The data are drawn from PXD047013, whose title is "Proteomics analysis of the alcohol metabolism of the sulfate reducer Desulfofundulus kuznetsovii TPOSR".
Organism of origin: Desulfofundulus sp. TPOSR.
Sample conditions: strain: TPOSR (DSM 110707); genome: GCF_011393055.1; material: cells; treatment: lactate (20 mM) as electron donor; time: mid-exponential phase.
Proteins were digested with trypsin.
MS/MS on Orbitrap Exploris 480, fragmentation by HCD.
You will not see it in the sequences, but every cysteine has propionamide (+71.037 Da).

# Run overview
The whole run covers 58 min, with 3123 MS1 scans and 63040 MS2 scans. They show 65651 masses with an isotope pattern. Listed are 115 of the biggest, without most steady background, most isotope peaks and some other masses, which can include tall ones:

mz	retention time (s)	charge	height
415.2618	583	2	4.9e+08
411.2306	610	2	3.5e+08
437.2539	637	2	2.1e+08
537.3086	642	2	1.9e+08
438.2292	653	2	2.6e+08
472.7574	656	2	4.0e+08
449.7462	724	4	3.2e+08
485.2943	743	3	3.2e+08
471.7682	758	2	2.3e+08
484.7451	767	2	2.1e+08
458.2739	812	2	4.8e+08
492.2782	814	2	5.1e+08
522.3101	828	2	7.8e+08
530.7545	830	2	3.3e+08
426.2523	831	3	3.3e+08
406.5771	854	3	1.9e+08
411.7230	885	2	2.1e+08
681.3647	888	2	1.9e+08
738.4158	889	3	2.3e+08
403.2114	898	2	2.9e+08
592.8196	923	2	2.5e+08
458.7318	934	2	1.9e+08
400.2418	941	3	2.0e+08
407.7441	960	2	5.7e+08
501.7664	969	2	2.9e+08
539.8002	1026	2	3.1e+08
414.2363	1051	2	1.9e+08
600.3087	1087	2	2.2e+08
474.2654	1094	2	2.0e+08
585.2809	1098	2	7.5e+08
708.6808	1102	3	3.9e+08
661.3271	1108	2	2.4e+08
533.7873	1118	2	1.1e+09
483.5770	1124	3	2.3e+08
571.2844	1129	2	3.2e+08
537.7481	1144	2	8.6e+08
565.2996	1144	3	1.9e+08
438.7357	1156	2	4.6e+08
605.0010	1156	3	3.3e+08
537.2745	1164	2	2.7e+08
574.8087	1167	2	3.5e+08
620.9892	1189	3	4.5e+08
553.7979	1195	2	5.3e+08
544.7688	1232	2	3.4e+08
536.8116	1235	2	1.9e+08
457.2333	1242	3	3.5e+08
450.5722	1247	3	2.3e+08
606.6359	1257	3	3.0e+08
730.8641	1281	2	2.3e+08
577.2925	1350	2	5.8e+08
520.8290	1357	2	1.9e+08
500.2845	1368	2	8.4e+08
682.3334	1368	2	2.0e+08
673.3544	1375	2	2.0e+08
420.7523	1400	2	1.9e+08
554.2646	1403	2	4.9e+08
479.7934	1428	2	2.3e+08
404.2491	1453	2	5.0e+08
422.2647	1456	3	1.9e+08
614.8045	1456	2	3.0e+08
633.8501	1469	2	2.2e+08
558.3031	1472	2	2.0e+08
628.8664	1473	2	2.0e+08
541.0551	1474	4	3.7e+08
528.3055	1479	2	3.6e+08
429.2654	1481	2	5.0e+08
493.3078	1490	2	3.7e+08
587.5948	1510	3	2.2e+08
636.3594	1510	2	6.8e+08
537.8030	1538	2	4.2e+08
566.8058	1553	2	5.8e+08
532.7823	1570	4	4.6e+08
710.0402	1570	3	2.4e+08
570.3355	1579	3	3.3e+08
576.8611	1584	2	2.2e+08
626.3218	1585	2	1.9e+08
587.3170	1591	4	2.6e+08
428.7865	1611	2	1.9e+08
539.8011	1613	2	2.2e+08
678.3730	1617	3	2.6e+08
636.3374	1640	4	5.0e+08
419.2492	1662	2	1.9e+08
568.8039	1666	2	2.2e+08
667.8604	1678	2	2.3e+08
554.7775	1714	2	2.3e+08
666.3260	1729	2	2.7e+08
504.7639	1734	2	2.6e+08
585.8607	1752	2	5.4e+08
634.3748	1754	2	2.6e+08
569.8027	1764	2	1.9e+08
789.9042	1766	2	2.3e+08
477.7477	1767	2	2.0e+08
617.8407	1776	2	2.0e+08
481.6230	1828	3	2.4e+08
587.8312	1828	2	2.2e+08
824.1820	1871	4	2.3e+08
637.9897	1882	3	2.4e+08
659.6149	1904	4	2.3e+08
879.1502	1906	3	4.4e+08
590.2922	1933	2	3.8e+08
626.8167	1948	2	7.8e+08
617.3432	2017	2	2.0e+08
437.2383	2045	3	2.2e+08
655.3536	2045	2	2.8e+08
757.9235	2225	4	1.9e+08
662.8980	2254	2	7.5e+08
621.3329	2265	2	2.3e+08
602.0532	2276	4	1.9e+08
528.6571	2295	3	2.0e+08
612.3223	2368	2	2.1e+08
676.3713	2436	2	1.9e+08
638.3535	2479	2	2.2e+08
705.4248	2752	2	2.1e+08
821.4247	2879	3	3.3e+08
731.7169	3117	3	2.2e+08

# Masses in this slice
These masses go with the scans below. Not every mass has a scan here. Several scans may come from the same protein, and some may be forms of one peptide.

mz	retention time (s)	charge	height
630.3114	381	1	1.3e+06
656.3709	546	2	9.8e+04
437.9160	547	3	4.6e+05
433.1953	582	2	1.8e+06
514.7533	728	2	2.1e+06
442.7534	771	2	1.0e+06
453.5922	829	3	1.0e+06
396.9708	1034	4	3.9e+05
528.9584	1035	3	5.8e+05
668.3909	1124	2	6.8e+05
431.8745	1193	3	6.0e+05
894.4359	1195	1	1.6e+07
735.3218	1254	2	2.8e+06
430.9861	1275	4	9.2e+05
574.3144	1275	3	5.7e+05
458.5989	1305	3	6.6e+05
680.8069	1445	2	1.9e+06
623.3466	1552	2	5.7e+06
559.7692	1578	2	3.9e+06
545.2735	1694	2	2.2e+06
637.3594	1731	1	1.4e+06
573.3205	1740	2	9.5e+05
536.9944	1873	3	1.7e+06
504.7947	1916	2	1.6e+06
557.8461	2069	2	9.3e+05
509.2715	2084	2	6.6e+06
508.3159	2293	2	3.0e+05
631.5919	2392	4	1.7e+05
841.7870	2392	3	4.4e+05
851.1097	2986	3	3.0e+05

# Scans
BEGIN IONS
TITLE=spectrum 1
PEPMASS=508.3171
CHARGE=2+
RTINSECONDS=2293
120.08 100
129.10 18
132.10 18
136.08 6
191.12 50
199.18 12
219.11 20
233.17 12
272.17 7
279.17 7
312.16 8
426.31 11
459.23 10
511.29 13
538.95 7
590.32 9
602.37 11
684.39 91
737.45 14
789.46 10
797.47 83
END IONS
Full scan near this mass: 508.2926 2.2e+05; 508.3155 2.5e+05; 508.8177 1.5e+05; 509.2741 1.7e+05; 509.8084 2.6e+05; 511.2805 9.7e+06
Best candidate: no peptide assigned

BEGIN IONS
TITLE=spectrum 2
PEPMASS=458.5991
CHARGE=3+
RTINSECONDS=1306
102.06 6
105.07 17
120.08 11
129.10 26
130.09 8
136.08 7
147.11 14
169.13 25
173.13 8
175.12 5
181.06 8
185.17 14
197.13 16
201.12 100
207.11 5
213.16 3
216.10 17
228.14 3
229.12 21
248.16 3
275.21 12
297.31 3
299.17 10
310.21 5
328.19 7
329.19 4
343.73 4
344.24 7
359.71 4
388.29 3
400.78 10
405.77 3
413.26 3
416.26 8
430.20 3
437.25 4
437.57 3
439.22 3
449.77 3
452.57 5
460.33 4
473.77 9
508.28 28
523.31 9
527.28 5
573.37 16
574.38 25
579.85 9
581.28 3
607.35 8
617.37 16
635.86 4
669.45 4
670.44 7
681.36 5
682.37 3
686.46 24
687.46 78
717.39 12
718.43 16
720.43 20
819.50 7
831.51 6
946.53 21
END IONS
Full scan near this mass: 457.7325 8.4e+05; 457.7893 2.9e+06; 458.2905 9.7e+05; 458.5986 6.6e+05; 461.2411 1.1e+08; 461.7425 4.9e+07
Best candidate: SQLVDITSQVRK (firm)
Fragment assignments: 129.10 [y1-H2O]; 130.09 [y1-NH3]; 147.11 [y1]; 216.10 [b2]; 329.19 [b3]; 359.71 [y6^2+]; 416.26 [y7^2+]; 473.77 [y8^2+]; 523.31 [y9^2+]; 579.85 [y10^2+]; 617.37 [y5]; 718.43 [y6]; 831.51 [y7]; 946.53 [y8]

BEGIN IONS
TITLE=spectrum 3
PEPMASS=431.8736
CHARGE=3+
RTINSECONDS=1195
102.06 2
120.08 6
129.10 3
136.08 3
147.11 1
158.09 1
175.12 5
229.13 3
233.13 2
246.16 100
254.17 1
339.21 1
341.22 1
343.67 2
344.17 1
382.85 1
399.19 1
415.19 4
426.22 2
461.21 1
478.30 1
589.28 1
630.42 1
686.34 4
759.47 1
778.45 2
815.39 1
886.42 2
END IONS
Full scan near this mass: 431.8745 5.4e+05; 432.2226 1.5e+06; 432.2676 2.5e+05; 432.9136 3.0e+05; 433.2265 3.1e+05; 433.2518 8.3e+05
Best candidate: FPYAEPYNHR (firm)
Fragment assignments: 102.06 [immonium E]; 120.08 [immonium F]; 136.08 [immonium Y]; 158.09 [y1-NH3]; 175.12 [y1]; 343.67 [y5^2+]; 382.85 [y9^3+]; 399.19 [y6-H2O^2+]; 426.22 [y3]; 589.28 [y4]; 686.34 [y5]; 815.39 [y6]; 886.42 [y7]

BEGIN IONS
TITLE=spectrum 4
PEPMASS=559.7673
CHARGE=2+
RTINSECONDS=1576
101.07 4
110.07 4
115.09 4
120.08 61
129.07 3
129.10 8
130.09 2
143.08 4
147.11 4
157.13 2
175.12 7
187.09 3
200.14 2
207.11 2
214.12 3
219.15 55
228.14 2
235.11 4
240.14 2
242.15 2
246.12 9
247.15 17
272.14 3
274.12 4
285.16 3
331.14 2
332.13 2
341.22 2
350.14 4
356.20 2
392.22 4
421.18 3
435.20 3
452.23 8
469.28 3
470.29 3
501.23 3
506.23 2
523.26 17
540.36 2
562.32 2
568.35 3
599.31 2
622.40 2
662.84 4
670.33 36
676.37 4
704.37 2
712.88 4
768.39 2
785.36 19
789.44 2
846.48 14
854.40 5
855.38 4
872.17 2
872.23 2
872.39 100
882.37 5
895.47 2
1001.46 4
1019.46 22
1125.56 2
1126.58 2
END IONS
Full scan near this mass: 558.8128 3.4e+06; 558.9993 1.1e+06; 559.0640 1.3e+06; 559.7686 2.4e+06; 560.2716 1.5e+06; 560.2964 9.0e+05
Best candidate: VFSDFAYNR (firm)
Fragment assignments: 120.08 [immonium F]; 175.12 [y1]; 207.11 [internal FS-CO]; 219.15 [a2]; 235.11 [internal FS]; 247.15 [b2]; 272.14 [y2-NH3]; 332.13 [internal FSD-H2O]; 350.14 [internal FSD]; 421.18 [internal SDFA]; 435.20 [y3-NH3]; 452.23 [y3]; 501.23 [y8-H2O^2+]; 506.23 [y4-NH3]; 523.26 [y4]; 670.33 [y5]; 785.36 [y6]; 872.39 [y7]; 1001.46 [y8-H2O]; 1019.46 [y8]
Probably mixed in: SWGINAVTSGK, charge 2, m/z 560.30; its peaks: 147.11 [y1]; 274.12 [b2]; 331.14 [b3]; 392.22 [y4]; 562.32 [y6]; 676.37 [y7]; 789.44 [y8]; 846.48 [y9]

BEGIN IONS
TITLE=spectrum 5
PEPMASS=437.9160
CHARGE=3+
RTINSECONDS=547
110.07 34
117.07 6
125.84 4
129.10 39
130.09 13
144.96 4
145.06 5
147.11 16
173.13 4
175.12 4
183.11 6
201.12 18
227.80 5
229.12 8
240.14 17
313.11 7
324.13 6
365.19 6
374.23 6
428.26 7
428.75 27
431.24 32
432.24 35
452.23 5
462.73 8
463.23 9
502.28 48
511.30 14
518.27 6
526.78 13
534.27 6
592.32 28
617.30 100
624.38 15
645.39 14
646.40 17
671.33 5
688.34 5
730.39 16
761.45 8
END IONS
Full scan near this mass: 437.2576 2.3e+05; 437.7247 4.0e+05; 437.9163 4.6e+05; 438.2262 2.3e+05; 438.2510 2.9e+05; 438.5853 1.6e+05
Best candidate: KGEHVHIHNLK (firm)
Fragment assignments: 110.07 [immonium H]; 129.10 [y1-H2O]; 130.09 [y1-NH3]; 147.11 [y1]; 324.13 [internal GEH]; 365.19 [internal IHN]; 374.23 [y3]; 432.24 [parent-NH3^3+]; 452.23 [b4]; 511.30 [y4]; 518.27 [b9-NH3^2+]; 526.78 [b9^2+]; 534.27 [b5-NH3]; 592.32 [y10^2+]; 624.38 [y5]; 671.33 [b6-NH3]; 688.34 [b6]; 761.45 [y6]

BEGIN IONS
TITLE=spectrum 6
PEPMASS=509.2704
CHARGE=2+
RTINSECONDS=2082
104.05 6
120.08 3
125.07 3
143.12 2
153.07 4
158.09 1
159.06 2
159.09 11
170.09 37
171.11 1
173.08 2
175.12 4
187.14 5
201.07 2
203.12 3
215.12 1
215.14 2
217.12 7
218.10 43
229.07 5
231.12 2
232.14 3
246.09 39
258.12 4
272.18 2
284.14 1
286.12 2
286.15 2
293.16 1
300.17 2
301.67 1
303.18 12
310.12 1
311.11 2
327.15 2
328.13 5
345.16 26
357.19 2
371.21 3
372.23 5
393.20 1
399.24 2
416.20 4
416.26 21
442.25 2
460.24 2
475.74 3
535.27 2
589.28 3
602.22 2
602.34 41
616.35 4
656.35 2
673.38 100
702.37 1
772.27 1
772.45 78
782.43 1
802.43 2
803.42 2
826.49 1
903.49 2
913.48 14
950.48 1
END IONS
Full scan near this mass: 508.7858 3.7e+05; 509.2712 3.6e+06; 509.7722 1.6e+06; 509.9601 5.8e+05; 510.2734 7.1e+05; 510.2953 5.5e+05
Best candidate: NMVAWLAGR (firm)
Fragment assignments: 104.05 [immonium M]; 143.12 [internal VA-CO]; 158.09 [y1-NH3]; 159.09 [immonium W]; 171.11 [internal VA]; 175.12 [y1]; 203.12 [internal MV-CO]; 215.12 [y2-NH3]; 218.10 [a2]; 229.07 [b2-NH3]; 231.12 [internal MV]; 232.14 [y2]; 246.09 [b2]; 258.12 [internal AW]; 272.18 [internal WL-CO]; 286.15 [y3-NH3]; 293.16 [y5-NH3^2+]; 300.17 [internal WL]; 301.67 [y5^2+]; 303.18 [y3]; 327.15 [b3-H2O]; 328.13 [b3-NH3]; 345.16 [b3]; 357.19 [internal VAW]; 371.21 [internal AWL]; 399.24 [y4-NH3]; 416.20 [b4]; 416.26 [y4]; 442.25 [internal AWLA]; 602.34 [y5]; 656.35 [y6-NH3]; 673.38 [y6]; 772.45 [y7]; 903.49 [y8]

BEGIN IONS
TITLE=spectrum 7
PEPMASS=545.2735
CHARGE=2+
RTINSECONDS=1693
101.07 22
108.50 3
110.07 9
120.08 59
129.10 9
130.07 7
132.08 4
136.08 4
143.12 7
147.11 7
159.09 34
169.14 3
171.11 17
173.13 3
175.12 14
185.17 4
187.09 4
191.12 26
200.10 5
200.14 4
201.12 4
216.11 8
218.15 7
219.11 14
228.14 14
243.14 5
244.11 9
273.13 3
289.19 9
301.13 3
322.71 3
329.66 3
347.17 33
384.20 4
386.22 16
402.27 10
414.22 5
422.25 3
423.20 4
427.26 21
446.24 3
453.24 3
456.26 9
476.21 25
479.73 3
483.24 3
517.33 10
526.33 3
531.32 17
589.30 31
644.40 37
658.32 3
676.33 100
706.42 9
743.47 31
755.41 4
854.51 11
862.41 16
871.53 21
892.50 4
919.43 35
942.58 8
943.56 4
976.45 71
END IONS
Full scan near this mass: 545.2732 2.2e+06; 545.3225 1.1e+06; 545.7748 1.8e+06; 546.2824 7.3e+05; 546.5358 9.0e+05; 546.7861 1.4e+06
Best candidate: LGGWSLEGDR (firm)
Fragment assignments: 143.12 [a2]; 159.09 [immonium W]; 171.11 [b2]; 173.13 [internal SL-CO]; 175.12 [y1]; 200.14 [a3]; 201.12 [internal SL]; 216.11 [internal GW-CO]; 228.14 [b3]; 243.14 [internal LE]; 244.11 [internal GW]; 301.13 [internal GGW]; 329.66 [y6-H2O^2+]; 347.17 [y3]; 386.22 [a4]; 414.22 [b4]; 423.20 [y7-NH3^2+]; 476.21 [y4]; 479.73 [y9-H2O^2+]; 589.30 [y5]; 658.32 [y6-H2O]; 676.33 [y6]; 862.41 [y7]; 919.43 [y8]; 976.45 [y9]

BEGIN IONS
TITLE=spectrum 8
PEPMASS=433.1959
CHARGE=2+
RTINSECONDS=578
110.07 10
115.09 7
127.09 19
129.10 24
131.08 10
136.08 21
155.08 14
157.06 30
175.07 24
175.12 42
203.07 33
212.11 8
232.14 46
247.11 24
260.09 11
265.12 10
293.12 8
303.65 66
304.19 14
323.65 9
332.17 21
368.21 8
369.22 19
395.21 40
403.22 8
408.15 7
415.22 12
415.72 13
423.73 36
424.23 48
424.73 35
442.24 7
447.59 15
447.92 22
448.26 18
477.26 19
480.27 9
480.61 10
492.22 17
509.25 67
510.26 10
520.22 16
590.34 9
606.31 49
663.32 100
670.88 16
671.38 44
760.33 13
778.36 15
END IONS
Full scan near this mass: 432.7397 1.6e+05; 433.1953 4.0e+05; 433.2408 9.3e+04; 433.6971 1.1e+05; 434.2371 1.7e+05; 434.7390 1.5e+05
Best candidate: SDGPNYGR (firm)
Fragment assignments: 127.09 [internal GP-CO]; 136.08 [immonium Y]; 155.08 [internal GP]; 175.07 [a2]; 175.12 [y1]; 203.07 [b2]; 212.11 [internal PN]; 232.14 [y2]; 260.09 [b3]; 303.65 [y5^2+]; 323.65 [y6-NH3^2+]; 332.17 [y6^2+]; 395.21 [y3]; 492.22 [y4-NH3]; 509.25 [y4]; 606.31 [y5]; 663.32 [y6]; 760.33 [y7-H2O]; 778.36 [y7]

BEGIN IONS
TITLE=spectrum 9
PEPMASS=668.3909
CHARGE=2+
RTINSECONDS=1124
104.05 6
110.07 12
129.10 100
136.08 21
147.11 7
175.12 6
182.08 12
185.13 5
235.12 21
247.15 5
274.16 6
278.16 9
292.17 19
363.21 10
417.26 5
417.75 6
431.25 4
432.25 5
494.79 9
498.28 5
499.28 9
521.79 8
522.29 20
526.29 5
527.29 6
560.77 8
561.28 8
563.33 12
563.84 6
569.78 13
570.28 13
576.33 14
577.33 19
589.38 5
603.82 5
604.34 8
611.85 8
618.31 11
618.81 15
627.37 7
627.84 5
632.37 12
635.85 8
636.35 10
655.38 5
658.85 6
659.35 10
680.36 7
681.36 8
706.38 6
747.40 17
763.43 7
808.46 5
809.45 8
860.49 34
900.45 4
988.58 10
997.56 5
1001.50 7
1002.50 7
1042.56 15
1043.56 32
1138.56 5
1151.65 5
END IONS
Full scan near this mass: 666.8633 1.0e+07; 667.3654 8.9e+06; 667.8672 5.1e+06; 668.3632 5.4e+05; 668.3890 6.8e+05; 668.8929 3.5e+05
Best candidate: LAYKLDSIERK (firm)
Fragment assignments: 129.10 [y1-H2O]; 136.08 [immonium Y]; 147.11 [y1]; 185.13 [b2]; 432.25 [y3]; 494.79 [y8^2+]; 576.33 [y9^2+]; 589.38 [b5]; 611.85 [y10^2+]; 632.37 [y5]; 747.40 [y6]; 860.49 [y7]; 988.58 [y8]; 1151.65 [y9]

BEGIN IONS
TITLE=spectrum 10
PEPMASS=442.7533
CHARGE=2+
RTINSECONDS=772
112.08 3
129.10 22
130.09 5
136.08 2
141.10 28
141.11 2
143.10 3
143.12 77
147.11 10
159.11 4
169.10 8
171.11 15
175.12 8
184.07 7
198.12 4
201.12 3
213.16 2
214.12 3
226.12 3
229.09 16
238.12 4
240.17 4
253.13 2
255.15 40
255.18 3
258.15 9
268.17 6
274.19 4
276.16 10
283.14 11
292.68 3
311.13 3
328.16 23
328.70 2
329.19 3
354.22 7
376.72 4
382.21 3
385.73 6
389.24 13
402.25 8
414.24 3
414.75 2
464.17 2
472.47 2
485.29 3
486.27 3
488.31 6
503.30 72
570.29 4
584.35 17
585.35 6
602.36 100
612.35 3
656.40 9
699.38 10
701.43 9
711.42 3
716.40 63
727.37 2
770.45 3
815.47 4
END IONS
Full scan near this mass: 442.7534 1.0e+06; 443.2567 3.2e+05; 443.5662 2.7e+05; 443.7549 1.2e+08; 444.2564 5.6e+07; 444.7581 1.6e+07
Best candidate: GGS(-h2o)VVTQVR (good)
Fragment assignments: 175.12 [y1]; 184.07 [b3]; 226.12 [internal GS(-h2o)V]; 255.15 [a4]; 268.17 [internal S(-h2o)VV]; 274.19 [y2]; 283.14 [b4]; 292.68 [y5-H2O^2+]; 329.19 [internal VTQ]; 354.22 [a5]; 376.72 [y7-H2O^2+]; 382.21 [b5]; 385.73 [y7^2+]; 402.25 [y3]; 414.24 [y8^2+]; 485.29 [y4-H2O]; 486.27 [y4-NH3]; 503.30 [y4]; 584.35 [y5-H2O]; 585.35 [y5-NH3]; 602.36 [y5]; 701.43 [y6]; 770.45 [y7]

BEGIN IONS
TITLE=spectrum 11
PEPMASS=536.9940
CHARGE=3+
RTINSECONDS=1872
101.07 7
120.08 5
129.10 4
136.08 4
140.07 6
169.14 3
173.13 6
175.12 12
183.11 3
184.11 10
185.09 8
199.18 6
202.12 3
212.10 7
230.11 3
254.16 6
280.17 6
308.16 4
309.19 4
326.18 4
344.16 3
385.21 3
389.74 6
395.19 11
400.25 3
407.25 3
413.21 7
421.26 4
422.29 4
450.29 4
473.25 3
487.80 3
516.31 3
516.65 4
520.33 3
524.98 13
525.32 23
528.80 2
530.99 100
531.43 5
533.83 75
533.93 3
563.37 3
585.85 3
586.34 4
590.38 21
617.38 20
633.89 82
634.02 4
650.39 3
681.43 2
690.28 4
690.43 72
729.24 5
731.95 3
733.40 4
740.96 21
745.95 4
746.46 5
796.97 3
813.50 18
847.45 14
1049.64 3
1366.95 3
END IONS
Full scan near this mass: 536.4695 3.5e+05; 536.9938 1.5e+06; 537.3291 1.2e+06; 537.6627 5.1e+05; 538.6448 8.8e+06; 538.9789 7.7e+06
Best candidate: none found

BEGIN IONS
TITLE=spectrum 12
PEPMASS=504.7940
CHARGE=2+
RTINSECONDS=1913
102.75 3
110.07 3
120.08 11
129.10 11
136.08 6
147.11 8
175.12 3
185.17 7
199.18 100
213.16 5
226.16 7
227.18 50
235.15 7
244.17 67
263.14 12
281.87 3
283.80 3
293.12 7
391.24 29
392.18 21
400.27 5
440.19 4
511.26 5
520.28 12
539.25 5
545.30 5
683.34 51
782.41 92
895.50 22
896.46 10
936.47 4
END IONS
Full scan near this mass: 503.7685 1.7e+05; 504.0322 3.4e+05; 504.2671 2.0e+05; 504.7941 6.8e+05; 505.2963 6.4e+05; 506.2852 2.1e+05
Best candidate: LLVYEFPK (firm)
Fragment assignments: 120.08 [immonium F]; 129.10 [y1-H2O]; 136.08 [immonium Y]; 147.11 [y1]; 185.17 [internal LV-CO]; 199.18 [a2]; 213.16 [internal LV]; 226.16 [y2-H2O]; 227.18 [b2]; 235.15 [internal VY-CO]; 244.17 [y2]; 263.14 [internal VY]; 293.12 [internal YE]; 391.24 [y3]; 392.18 [internal VYE]; 440.19 [internal YEF]; 520.28 [y4]; 539.25 [internal VYEF]; 683.34 [y5]; 782.41 [y6]; 895.50 [y7]

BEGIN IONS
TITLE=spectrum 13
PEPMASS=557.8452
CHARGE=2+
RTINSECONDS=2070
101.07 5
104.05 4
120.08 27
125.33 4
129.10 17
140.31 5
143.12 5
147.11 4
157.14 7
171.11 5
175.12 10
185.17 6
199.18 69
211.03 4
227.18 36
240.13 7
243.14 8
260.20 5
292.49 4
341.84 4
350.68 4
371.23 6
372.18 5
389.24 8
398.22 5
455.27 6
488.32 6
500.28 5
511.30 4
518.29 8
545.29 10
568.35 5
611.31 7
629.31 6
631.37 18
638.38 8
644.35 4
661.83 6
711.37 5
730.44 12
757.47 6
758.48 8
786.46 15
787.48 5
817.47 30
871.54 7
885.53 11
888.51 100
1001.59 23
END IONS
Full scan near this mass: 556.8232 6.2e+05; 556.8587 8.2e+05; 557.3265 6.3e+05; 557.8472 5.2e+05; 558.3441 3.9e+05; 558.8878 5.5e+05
Best candidate: ILASVLEEIK (firm)
Fragment assignments: 129.10 [y1-H2O]; 147.11 [y1]; 199.18 [a2]; 227.18 [b2]; 243.14 [internal LE]; 260.20 [y2]; 372.18 [internal LEE]; 389.24 [y3]; 500.28 [y4-H2O]; 518.29 [y4]; 631.37 [y5]; 730.44 [y6]; 817.47 [y7]; 888.51 [y8]; 1001.59 [y9]

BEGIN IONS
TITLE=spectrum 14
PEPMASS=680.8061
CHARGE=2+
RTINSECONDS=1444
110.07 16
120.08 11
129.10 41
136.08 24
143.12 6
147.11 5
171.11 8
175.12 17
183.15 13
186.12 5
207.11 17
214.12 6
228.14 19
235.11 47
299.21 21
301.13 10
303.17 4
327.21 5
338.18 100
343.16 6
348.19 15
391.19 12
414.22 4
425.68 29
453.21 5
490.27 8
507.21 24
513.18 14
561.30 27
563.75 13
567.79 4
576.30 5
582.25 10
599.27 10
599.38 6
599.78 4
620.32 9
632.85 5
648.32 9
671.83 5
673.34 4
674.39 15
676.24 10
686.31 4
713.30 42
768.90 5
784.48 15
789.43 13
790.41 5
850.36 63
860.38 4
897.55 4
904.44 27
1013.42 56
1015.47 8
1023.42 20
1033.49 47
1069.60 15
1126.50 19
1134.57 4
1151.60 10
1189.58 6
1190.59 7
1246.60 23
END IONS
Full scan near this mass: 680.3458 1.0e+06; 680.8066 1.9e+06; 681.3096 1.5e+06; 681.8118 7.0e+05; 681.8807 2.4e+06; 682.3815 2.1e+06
Best candidate: YAIYHMEDYR (firm)
Fragment assignments: 110.07 [immonium H]; 136.08 [immonium Y]; 175.12 [y1]; 207.11 [a2]; 235.11 [b2]; 301.13 [internal YH]; 338.18 [y2]; 348.19 [b3]; 425.68 [y6^2+]; 453.21 [y3]; 507.21 [y7^2+]; 513.18 [internal HMED]; 563.75 [y8^2+]; 582.25 [y4]; 599.27 [y9^2+]; 620.32 [a5]; 648.32 [b5]; 713.30 [y5]; 850.36 [y6]; 1013.42 [y7]; 1126.50 [y8]
Probably mixed in: IGGVEDDIAVTDR, charge 2, m/z 680.35; its peaks: 171.11 [b2]; 228.14 [b3]; 327.21 [b4]; 391.19 [y3]; 561.30 [y5]; 674.39 [y6]; 686.31 [b7]; 904.44 [y8]; 1033.49 [y9]; 1246.60 [y12]

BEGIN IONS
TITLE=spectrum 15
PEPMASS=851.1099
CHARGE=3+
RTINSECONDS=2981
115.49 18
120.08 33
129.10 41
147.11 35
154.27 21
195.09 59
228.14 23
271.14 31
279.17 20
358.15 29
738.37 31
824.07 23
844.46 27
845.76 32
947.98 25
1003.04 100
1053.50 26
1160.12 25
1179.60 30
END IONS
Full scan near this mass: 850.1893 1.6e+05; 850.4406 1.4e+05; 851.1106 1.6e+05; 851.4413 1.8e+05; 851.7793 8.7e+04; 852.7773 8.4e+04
Best candidate: no reliable match

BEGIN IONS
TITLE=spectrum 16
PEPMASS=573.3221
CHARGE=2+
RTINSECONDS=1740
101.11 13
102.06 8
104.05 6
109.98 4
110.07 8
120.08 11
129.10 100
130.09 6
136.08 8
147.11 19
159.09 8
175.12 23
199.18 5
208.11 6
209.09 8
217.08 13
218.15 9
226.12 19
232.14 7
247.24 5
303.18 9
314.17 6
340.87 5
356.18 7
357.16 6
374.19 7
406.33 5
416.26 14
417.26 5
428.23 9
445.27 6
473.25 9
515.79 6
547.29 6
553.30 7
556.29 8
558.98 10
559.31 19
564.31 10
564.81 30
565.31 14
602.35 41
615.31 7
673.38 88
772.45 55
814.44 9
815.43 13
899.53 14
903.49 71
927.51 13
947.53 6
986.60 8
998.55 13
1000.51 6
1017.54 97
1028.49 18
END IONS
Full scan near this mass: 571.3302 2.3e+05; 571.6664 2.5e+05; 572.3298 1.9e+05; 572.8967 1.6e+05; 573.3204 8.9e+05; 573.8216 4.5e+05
Against scan 6, this peptide measures about 128.10 Da heavier. The peaks in common include that scan's y1, y2, y3, y4, y5, y6, y7 and y8. Moved by the same mass: scan 6's b2 to 374.19 (b3 here), b3 to 473.25 (b4 here).
Best candidate: KNMVAWLAGR (firm)
Fragment assignments: 101.11 [a1]; 104.05 [immonium M]; 159.09 [immonium W]; 175.12 [y1]; 226.12 [b2-NH3]; 232.14 [y2]; 303.18 [y3]; 356.18 [b3-H2O]; 357.16 [b3-NH3]; 374.19 [b3]; 416.26 [y4]; 428.23 [internal WLAG]; 473.25 [b4]; 564.31 [parent-H2O^2+]; 564.81 [parent-NH3^2+]; 602.35 [y5]; 673.38 [y6]; 772.45 [y7]; 903.49 [y8]; 1000.51 [y9-NH3]; 1017.54 [y9]

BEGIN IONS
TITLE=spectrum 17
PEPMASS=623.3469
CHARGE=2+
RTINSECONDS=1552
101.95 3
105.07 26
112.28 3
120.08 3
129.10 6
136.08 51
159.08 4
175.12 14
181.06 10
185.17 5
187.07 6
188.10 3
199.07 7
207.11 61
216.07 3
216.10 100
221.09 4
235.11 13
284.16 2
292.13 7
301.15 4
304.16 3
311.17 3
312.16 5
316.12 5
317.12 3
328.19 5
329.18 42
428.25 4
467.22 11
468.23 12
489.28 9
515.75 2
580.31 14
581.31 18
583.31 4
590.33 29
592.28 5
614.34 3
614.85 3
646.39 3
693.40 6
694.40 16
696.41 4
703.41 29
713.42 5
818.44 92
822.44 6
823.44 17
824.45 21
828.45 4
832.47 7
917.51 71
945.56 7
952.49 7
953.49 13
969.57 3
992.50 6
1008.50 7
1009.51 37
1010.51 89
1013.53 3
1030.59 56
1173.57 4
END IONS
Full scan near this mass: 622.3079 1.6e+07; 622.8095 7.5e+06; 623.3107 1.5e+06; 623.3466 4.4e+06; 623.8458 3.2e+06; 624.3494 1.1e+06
Relative to scan 2, this peptide measures about 128.10 Da lighter. Recurring here: scan 2's b2 and b3. Shifted by that mass: scan 2's y5 to 489.28 (y4 here), y6 to 590.33 (y5 here), y7 to 703.41 (y6 here), y8 to 818.44 (y7 here).
Best candidate: SQLVDITSQVR (firm)
Fragment assignments: 175.12 [y1]; 188.10 [a2]; 199.07 [b2-NH3]; 216.10 [b2]; 311.17 [b3-H2O]; 312.16 [b3-NH3]; 328.19 [internal LVD]; 329.18 [b3]; 428.25 [b4]; 489.28 [y4]; 590.33 [y5]; 614.34 [parent-H2O^2+]; 703.41 [y6]; 818.44 [y7]; 917.51 [y8]; 1030.59 [y9]
Probably mixed in: AYGEEIIYER, charge 2, m/z 621.81; its peaks: 235.11 [b2]; 292.13 [b3]; 304.16 [y2]; 467.22 [y3]; 580.31 [y4]; 693.40 [y5]; 822.44 [y6]; 1008.50 [y8]

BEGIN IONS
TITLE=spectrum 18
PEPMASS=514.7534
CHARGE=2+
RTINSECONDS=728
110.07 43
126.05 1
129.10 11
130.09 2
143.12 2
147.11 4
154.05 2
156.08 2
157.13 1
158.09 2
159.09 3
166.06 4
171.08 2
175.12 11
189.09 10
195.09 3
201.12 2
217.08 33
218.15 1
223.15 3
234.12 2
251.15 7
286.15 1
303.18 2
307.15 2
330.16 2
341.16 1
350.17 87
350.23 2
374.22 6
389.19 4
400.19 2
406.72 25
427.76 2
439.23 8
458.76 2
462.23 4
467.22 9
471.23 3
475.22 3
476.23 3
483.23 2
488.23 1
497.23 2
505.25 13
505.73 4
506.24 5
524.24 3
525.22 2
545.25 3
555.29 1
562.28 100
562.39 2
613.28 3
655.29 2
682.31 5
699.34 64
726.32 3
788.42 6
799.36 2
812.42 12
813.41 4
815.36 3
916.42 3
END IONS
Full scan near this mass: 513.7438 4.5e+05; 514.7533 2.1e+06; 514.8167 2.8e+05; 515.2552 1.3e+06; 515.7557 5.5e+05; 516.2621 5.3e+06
Best candidate: SEIHGMAQR (firm)
Fragment assignments: 110.07 [immonium H]; 158.09 [y1-NH3]; 175.12 [y1]; 189.09 [a2]; 195.09 [internal HG]; 217.08 [b2]; 223.15 [internal IH-CO]; 251.15 [internal IH]; 286.15 [y2-NH3]; 303.18 [y2]; 330.16 [b3]; 350.17 [y6^2+]; 374.22 [y3]; 406.72 [y7^2+]; 439.23 [a4]; 462.23 [y8-H2O^2+]; 467.22 [b4]; 471.23 [y8^2+]; 488.23 [y4-NH3]; 505.25 [y4]; 506.24 [parent-NH3^2+]; 524.24 [b5]; 545.25 [y5-NH3]; 562.28 [y5]; 655.29 [b6]; 682.31 [y6-NH3]; 699.34 [y6]; 726.32 [b7]; 812.42 [y7]

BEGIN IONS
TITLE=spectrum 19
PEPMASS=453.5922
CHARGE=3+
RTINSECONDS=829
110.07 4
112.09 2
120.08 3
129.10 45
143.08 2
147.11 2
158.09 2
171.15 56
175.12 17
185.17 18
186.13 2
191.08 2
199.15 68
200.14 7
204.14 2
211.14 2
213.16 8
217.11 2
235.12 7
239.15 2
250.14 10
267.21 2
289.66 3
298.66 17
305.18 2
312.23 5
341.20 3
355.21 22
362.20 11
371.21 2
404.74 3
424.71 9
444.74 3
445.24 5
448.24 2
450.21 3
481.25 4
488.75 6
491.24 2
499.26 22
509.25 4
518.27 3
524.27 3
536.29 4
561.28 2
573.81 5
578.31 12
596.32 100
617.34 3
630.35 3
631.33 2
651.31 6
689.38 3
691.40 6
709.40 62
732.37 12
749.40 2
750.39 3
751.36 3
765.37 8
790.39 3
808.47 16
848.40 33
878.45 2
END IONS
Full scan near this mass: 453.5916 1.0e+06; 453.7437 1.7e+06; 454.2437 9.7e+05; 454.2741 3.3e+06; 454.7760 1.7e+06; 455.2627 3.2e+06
Best candidate: VLVAKPGLDGHD(-h2o)R (tentative); alternatively VLVAKPGLD(-h2o)GHDR (tentative)
Too few site-determining ions to place the modification firmly.
Fragment assignments, assuming the first: 110.07 [immonium H]; 112.09 [immonium R-NH3]; 158.09 [y1-NH3]; 175.12 [y1]; 185.17 [a2]; 213.16 [b2]; 312.23 [b3]; 424.71 [y8^2+]; 488.75 [y9^2+]; 524.27 [y10^2+]; 573.81 [y11^2+]; 630.35 [y12^2+]; 751.36 [y7]; 848.40 [y8]

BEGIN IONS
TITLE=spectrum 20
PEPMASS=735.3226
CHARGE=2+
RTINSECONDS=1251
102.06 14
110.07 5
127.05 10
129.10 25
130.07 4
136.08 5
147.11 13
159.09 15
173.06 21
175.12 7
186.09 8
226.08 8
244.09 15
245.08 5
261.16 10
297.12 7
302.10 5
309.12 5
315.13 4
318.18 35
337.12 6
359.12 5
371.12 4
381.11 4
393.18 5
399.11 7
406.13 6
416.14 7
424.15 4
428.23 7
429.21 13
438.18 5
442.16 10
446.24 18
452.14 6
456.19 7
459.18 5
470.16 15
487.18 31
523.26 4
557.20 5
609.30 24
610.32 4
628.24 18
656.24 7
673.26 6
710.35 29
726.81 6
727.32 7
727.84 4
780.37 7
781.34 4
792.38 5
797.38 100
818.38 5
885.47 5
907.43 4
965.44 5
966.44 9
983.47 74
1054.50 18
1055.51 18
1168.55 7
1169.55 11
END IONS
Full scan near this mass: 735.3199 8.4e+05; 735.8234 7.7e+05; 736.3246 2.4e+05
Best candidate: GDENAWSTYQGNK (firm)
Fragment assignments: 102.06 [immonium E]; 129.10 [y1-H2O]; 136.08 [immonium Y]; 147.11 [y1]; 159.09 [immonium W]; 173.06 [b2]; 186.09 [internal NA]; 226.08 [internal EN-H2O]; 244.09 [internal EN]; 261.16 [y2]; 297.12 [internal ENA-H2O]; 302.10 [b3]; 315.13 [internal ENA]; 318.18 [y3]; 359.12 [internal DEN]; 399.11 [b4-NH3]; 416.14 [b4]; 428.23 [y4-H2O]; 429.21 [y4-NH3]; 446.24 [y4]; 459.18 [a5]; 470.16 [b5-NH3]; 487.18 [b5]; 609.30 [y5]; 656.24 [b6-NH3]; 673.26 [b6]; 710.35 [y6]; 726.81 [parent-NH3^2+]; 727.32 [parent-NH3^2+ isotope]; 780.37 [y7-NH3]; 797.38 [y7]; 965.44 [y8-H2O]; 966.44 [y8-NH3]; 983.47 [y8]; 1054.50 [y9]; 1055.51 [y9 isotope]; 1168.55 [y10]

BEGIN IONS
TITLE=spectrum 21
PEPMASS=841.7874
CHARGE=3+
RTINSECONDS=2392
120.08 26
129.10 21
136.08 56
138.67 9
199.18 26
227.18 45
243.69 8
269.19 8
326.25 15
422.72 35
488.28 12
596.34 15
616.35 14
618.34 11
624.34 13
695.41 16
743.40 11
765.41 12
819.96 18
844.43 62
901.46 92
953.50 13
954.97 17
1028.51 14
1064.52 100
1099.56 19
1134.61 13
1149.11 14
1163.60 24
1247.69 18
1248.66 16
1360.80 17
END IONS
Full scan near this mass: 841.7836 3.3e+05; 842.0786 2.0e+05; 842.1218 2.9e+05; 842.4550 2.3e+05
Best candidate: LLVYEFPKQELVYGPMQIEAR (firm)
Fragment assignments: 120.08 [immonium F]; 136.08 [immonium Y]; 199.18 [a2]; 227.18 [b2]; 326.25 [b3]; 422.72 [y7^2+]; 488.28 [y4]; 596.34 [internal PKQEL]; 616.35 [y5]; 618.34 [b5]; 624.34 [b10^2+]; 695.41 [internal PKQELV]; 765.41 [b6]; 844.43 [y7]; 901.46 [y8]; 953.50 [y16^2+]; 1064.52 [y9]; 1099.56 [y18^2+]; 1149.11 [y19^2+]; 1163.60 [y10]; 1247.69 [b10]

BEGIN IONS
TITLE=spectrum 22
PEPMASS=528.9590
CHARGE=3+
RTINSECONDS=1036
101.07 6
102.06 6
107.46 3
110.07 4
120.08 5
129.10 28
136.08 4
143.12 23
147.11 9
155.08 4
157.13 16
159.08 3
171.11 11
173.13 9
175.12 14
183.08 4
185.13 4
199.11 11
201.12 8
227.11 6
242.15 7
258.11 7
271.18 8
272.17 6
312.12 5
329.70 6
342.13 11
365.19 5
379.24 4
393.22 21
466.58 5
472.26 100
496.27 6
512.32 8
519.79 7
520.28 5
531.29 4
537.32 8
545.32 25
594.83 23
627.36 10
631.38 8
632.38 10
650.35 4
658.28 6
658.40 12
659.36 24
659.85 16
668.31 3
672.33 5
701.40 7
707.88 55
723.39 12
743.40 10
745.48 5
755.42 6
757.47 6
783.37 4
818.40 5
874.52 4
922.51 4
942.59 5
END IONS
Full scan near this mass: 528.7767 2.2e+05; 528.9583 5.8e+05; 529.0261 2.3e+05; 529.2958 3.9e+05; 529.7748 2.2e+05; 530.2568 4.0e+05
Best candidate: VAPEDMGKVIGKQGR (firm)
Fragment assignments: 101.07 [immonium Q]; 102.06 [immonium E]; 143.12 [a2]; 171.11 [b2]; 175.12 [y1]; 329.70 [y6^2+]; 342.13 [internal PED]; 379.24 [y7^2+]; 472.26 [y13^3+]; 537.32 [y10^2+]; 545.32 [y5]; 594.83 [y11^2+]; 650.35 [y12-H2O^2+]; 658.40 [y6]; 659.36 [y12^2+]; 707.88 [y13^2+]; 743.40 [y14^2+]; 757.47 [y7]; 942.59 [y9]

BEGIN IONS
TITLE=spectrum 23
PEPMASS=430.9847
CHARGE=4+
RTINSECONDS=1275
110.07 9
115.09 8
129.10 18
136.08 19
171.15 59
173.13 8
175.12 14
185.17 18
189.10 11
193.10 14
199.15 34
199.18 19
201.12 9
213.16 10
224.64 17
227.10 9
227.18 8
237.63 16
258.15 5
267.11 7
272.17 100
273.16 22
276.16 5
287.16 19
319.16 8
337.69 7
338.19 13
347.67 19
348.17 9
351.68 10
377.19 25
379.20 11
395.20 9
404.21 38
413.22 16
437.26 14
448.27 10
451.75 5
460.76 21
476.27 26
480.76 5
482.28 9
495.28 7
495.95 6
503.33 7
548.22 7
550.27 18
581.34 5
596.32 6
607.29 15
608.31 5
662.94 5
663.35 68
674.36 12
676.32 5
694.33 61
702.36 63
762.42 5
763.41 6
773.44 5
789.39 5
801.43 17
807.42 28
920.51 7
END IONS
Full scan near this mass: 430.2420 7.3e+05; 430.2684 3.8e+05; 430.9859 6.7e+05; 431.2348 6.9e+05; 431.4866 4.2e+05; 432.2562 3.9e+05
Best candidate: GYRVPEVLLSGHHEK (firm)
Fragment assignments: 110.07 [immonium H]; 129.10 [y1-H2O]; 136.08 [immonium Y]; 173.13 [internal LS-CO]; 185.17 [internal VL-CO]; 189.10 [b3^2+]; 193.10 [a2]; 199.18 [internal LL-CO]; 201.12 [internal LS]; 213.16 [internal VL]; 227.10 [internal PE]; 227.18 [internal LL]; 258.15 [y2-H2O]; 267.11 [internal HE]; 276.16 [y2]; 287.16 [b5^2+]; 347.67 [y6^2+]; 351.68 [b6^2+]; 377.19 [b3]; 395.20 [y3-H2O]; 404.21 [y7^2+]; 413.22 [y3]; 448.27 [a4]; 451.75 [y8-H2O^2+]; 460.76 [y8^2+]; 476.27 [b4]; 482.28 [internal RVPE]; 550.27 [y4]; 607.29 [y5]; 674.36 [a6]; 676.32 [y6-H2O]; 694.33 [y6]; 702.36 [b6]; 773.44 [a7]; 801.43 [b7]; 807.42 [y7]

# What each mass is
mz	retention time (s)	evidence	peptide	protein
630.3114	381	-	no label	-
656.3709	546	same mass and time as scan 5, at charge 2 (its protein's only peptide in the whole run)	KGEHVHIHNLK	(2R)-sulfolactate sulfo-lyase subunit alpha (A0A1M6CVQ7) (rests on one peptide)
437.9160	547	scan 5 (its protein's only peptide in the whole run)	KGEHVHIHNLK	(2R)-sulfolactate sulfo-lyase subunit alpha (A0A1M6CVQ7) (rests on one peptide)
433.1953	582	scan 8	SDGPNYGR	UPF0182 protein SAMN02745219_00897 (A0A1M6DFG6)
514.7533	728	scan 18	SEIHGMAQR	Indolepyruvate oxidoreductase subunit beta (A0A6N7ISJ4)
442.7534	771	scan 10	GGS(-h2o)VVTQVR	Indolepyruvate oxidoreductase subunit beta (A0A6N7ISJ4)
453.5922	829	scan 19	VLVAKPGLDGHD(-h2o)R (site uncertain)	Methylmalonyl-CoA mutase (A0A6N7IQV1)
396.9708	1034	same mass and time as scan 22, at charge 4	VAPEDMGKVIGKQGR	khpA
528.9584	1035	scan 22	VAPEDMGKVIGKQGR	khpA
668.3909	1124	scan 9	LAYKLDSIERK	UPF0182 protein SAMN02745219_00897 (A0A1M6DFG6)
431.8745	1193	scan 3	FPYAEPYNHR	UPF0182 protein SAMN02745219_00897 (A0A1M6DFG6)
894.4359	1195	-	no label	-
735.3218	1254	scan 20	GDENAWSTYQGNK	UPF0182 protein SAMN02745219_00897 (A0A1M6DFG6)
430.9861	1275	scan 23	GYRVPEVLLSGHHEK	trmD
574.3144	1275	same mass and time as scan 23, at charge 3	GYRVPEVLLSGHHEK	trmD
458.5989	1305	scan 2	SQLVDITSQVRK	Secondary thiamine-phosphate synthase enzyme (A0A1M6L7W2)
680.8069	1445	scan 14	YAIYHMEDYR	UPF0182 protein SAMN02745219_00897 (A0A1M6DFG6)
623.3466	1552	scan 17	SQLVDITSQVR	Secondary thiamine-phosphate synthase enzyme (A0A1M6L7W2)
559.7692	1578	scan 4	VFSDFAYNR	DUF4194 domain-containing protein (A0A1M6IP46)
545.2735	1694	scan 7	LGGWSLEGDR	DUF4194 domain-containing protein (A0A1M6IP46)
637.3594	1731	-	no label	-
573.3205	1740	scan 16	KNMVAWLAGR	UPF0182 protein SAMN02745219_00897 (A0A1M6DFG6)
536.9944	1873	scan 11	no label	-
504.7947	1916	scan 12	LLVYEFPK	UPF0182 protein SAMN02745219_00897 (A0A1M6DFG6)
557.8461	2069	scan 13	ILASVLEEIK	trmD
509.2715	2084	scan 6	NMVAWLAGR	UPF0182 protein SAMN02745219_00897 (A0A1M6DFG6)
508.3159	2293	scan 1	no label	-
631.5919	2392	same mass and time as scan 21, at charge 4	LLVYEFPKQELVYGPMQIEAR	UPF0182 protein SAMN02745219_00897 (A0A1M6DFG6)
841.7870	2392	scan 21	LLVYEFPKQELVYGPMQIEAR	UPF0182 protein SAMN02745219_00897 (A0A1M6DFG6)
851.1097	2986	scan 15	no label	-

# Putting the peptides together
- Scans 2 and 17: 2 peptides of Secondary thiamine-phosphate synthase enzyme (SAMN02745219_03077, A0A1M6L7W2, Desulfofundulus thermosubterraneus). These scans cover residues 14-25 of its 133 residues.
- Scans 3, 6, 8, 9, 12, 14, 16, 20 and 21: 9 peptides of UPF0182 protein SAMN02745219_00897 (SAMN02745219_00897, A0A1M6DFG6, Desulfofundulus thermosubterraneus). These scans cover residues 330-340, 496-508, 587-596, 666-675 and 727-765 of its 912 residues.
- Scans 4 and 7: 2 peptides of DUF4194 domain-containing protein (SAMN02745219_02384, A0A1M6IP46, Desulfofundulus thermosubterraneus). These scans cover residues 58-67 and 74-82 of its 210 residues.
- Scans 10 and 18: 2 peptides of Indolepyruvate oxidoreductase subunit beta (GFC01_12635, A0A6N7ISJ4, Desulfofundulus thermobenzoicus). These scans cover residues 41-58 of its 194 residues.
- Scans 13 and 23: 2 peptides of tRNA (guanine-N(1)-)-methyltransferase (trmD, A0A1M6KUN3, Desulfofundulus thermosubterraneus). These scans cover residues 189-203 and 236-245 of its 252 residues.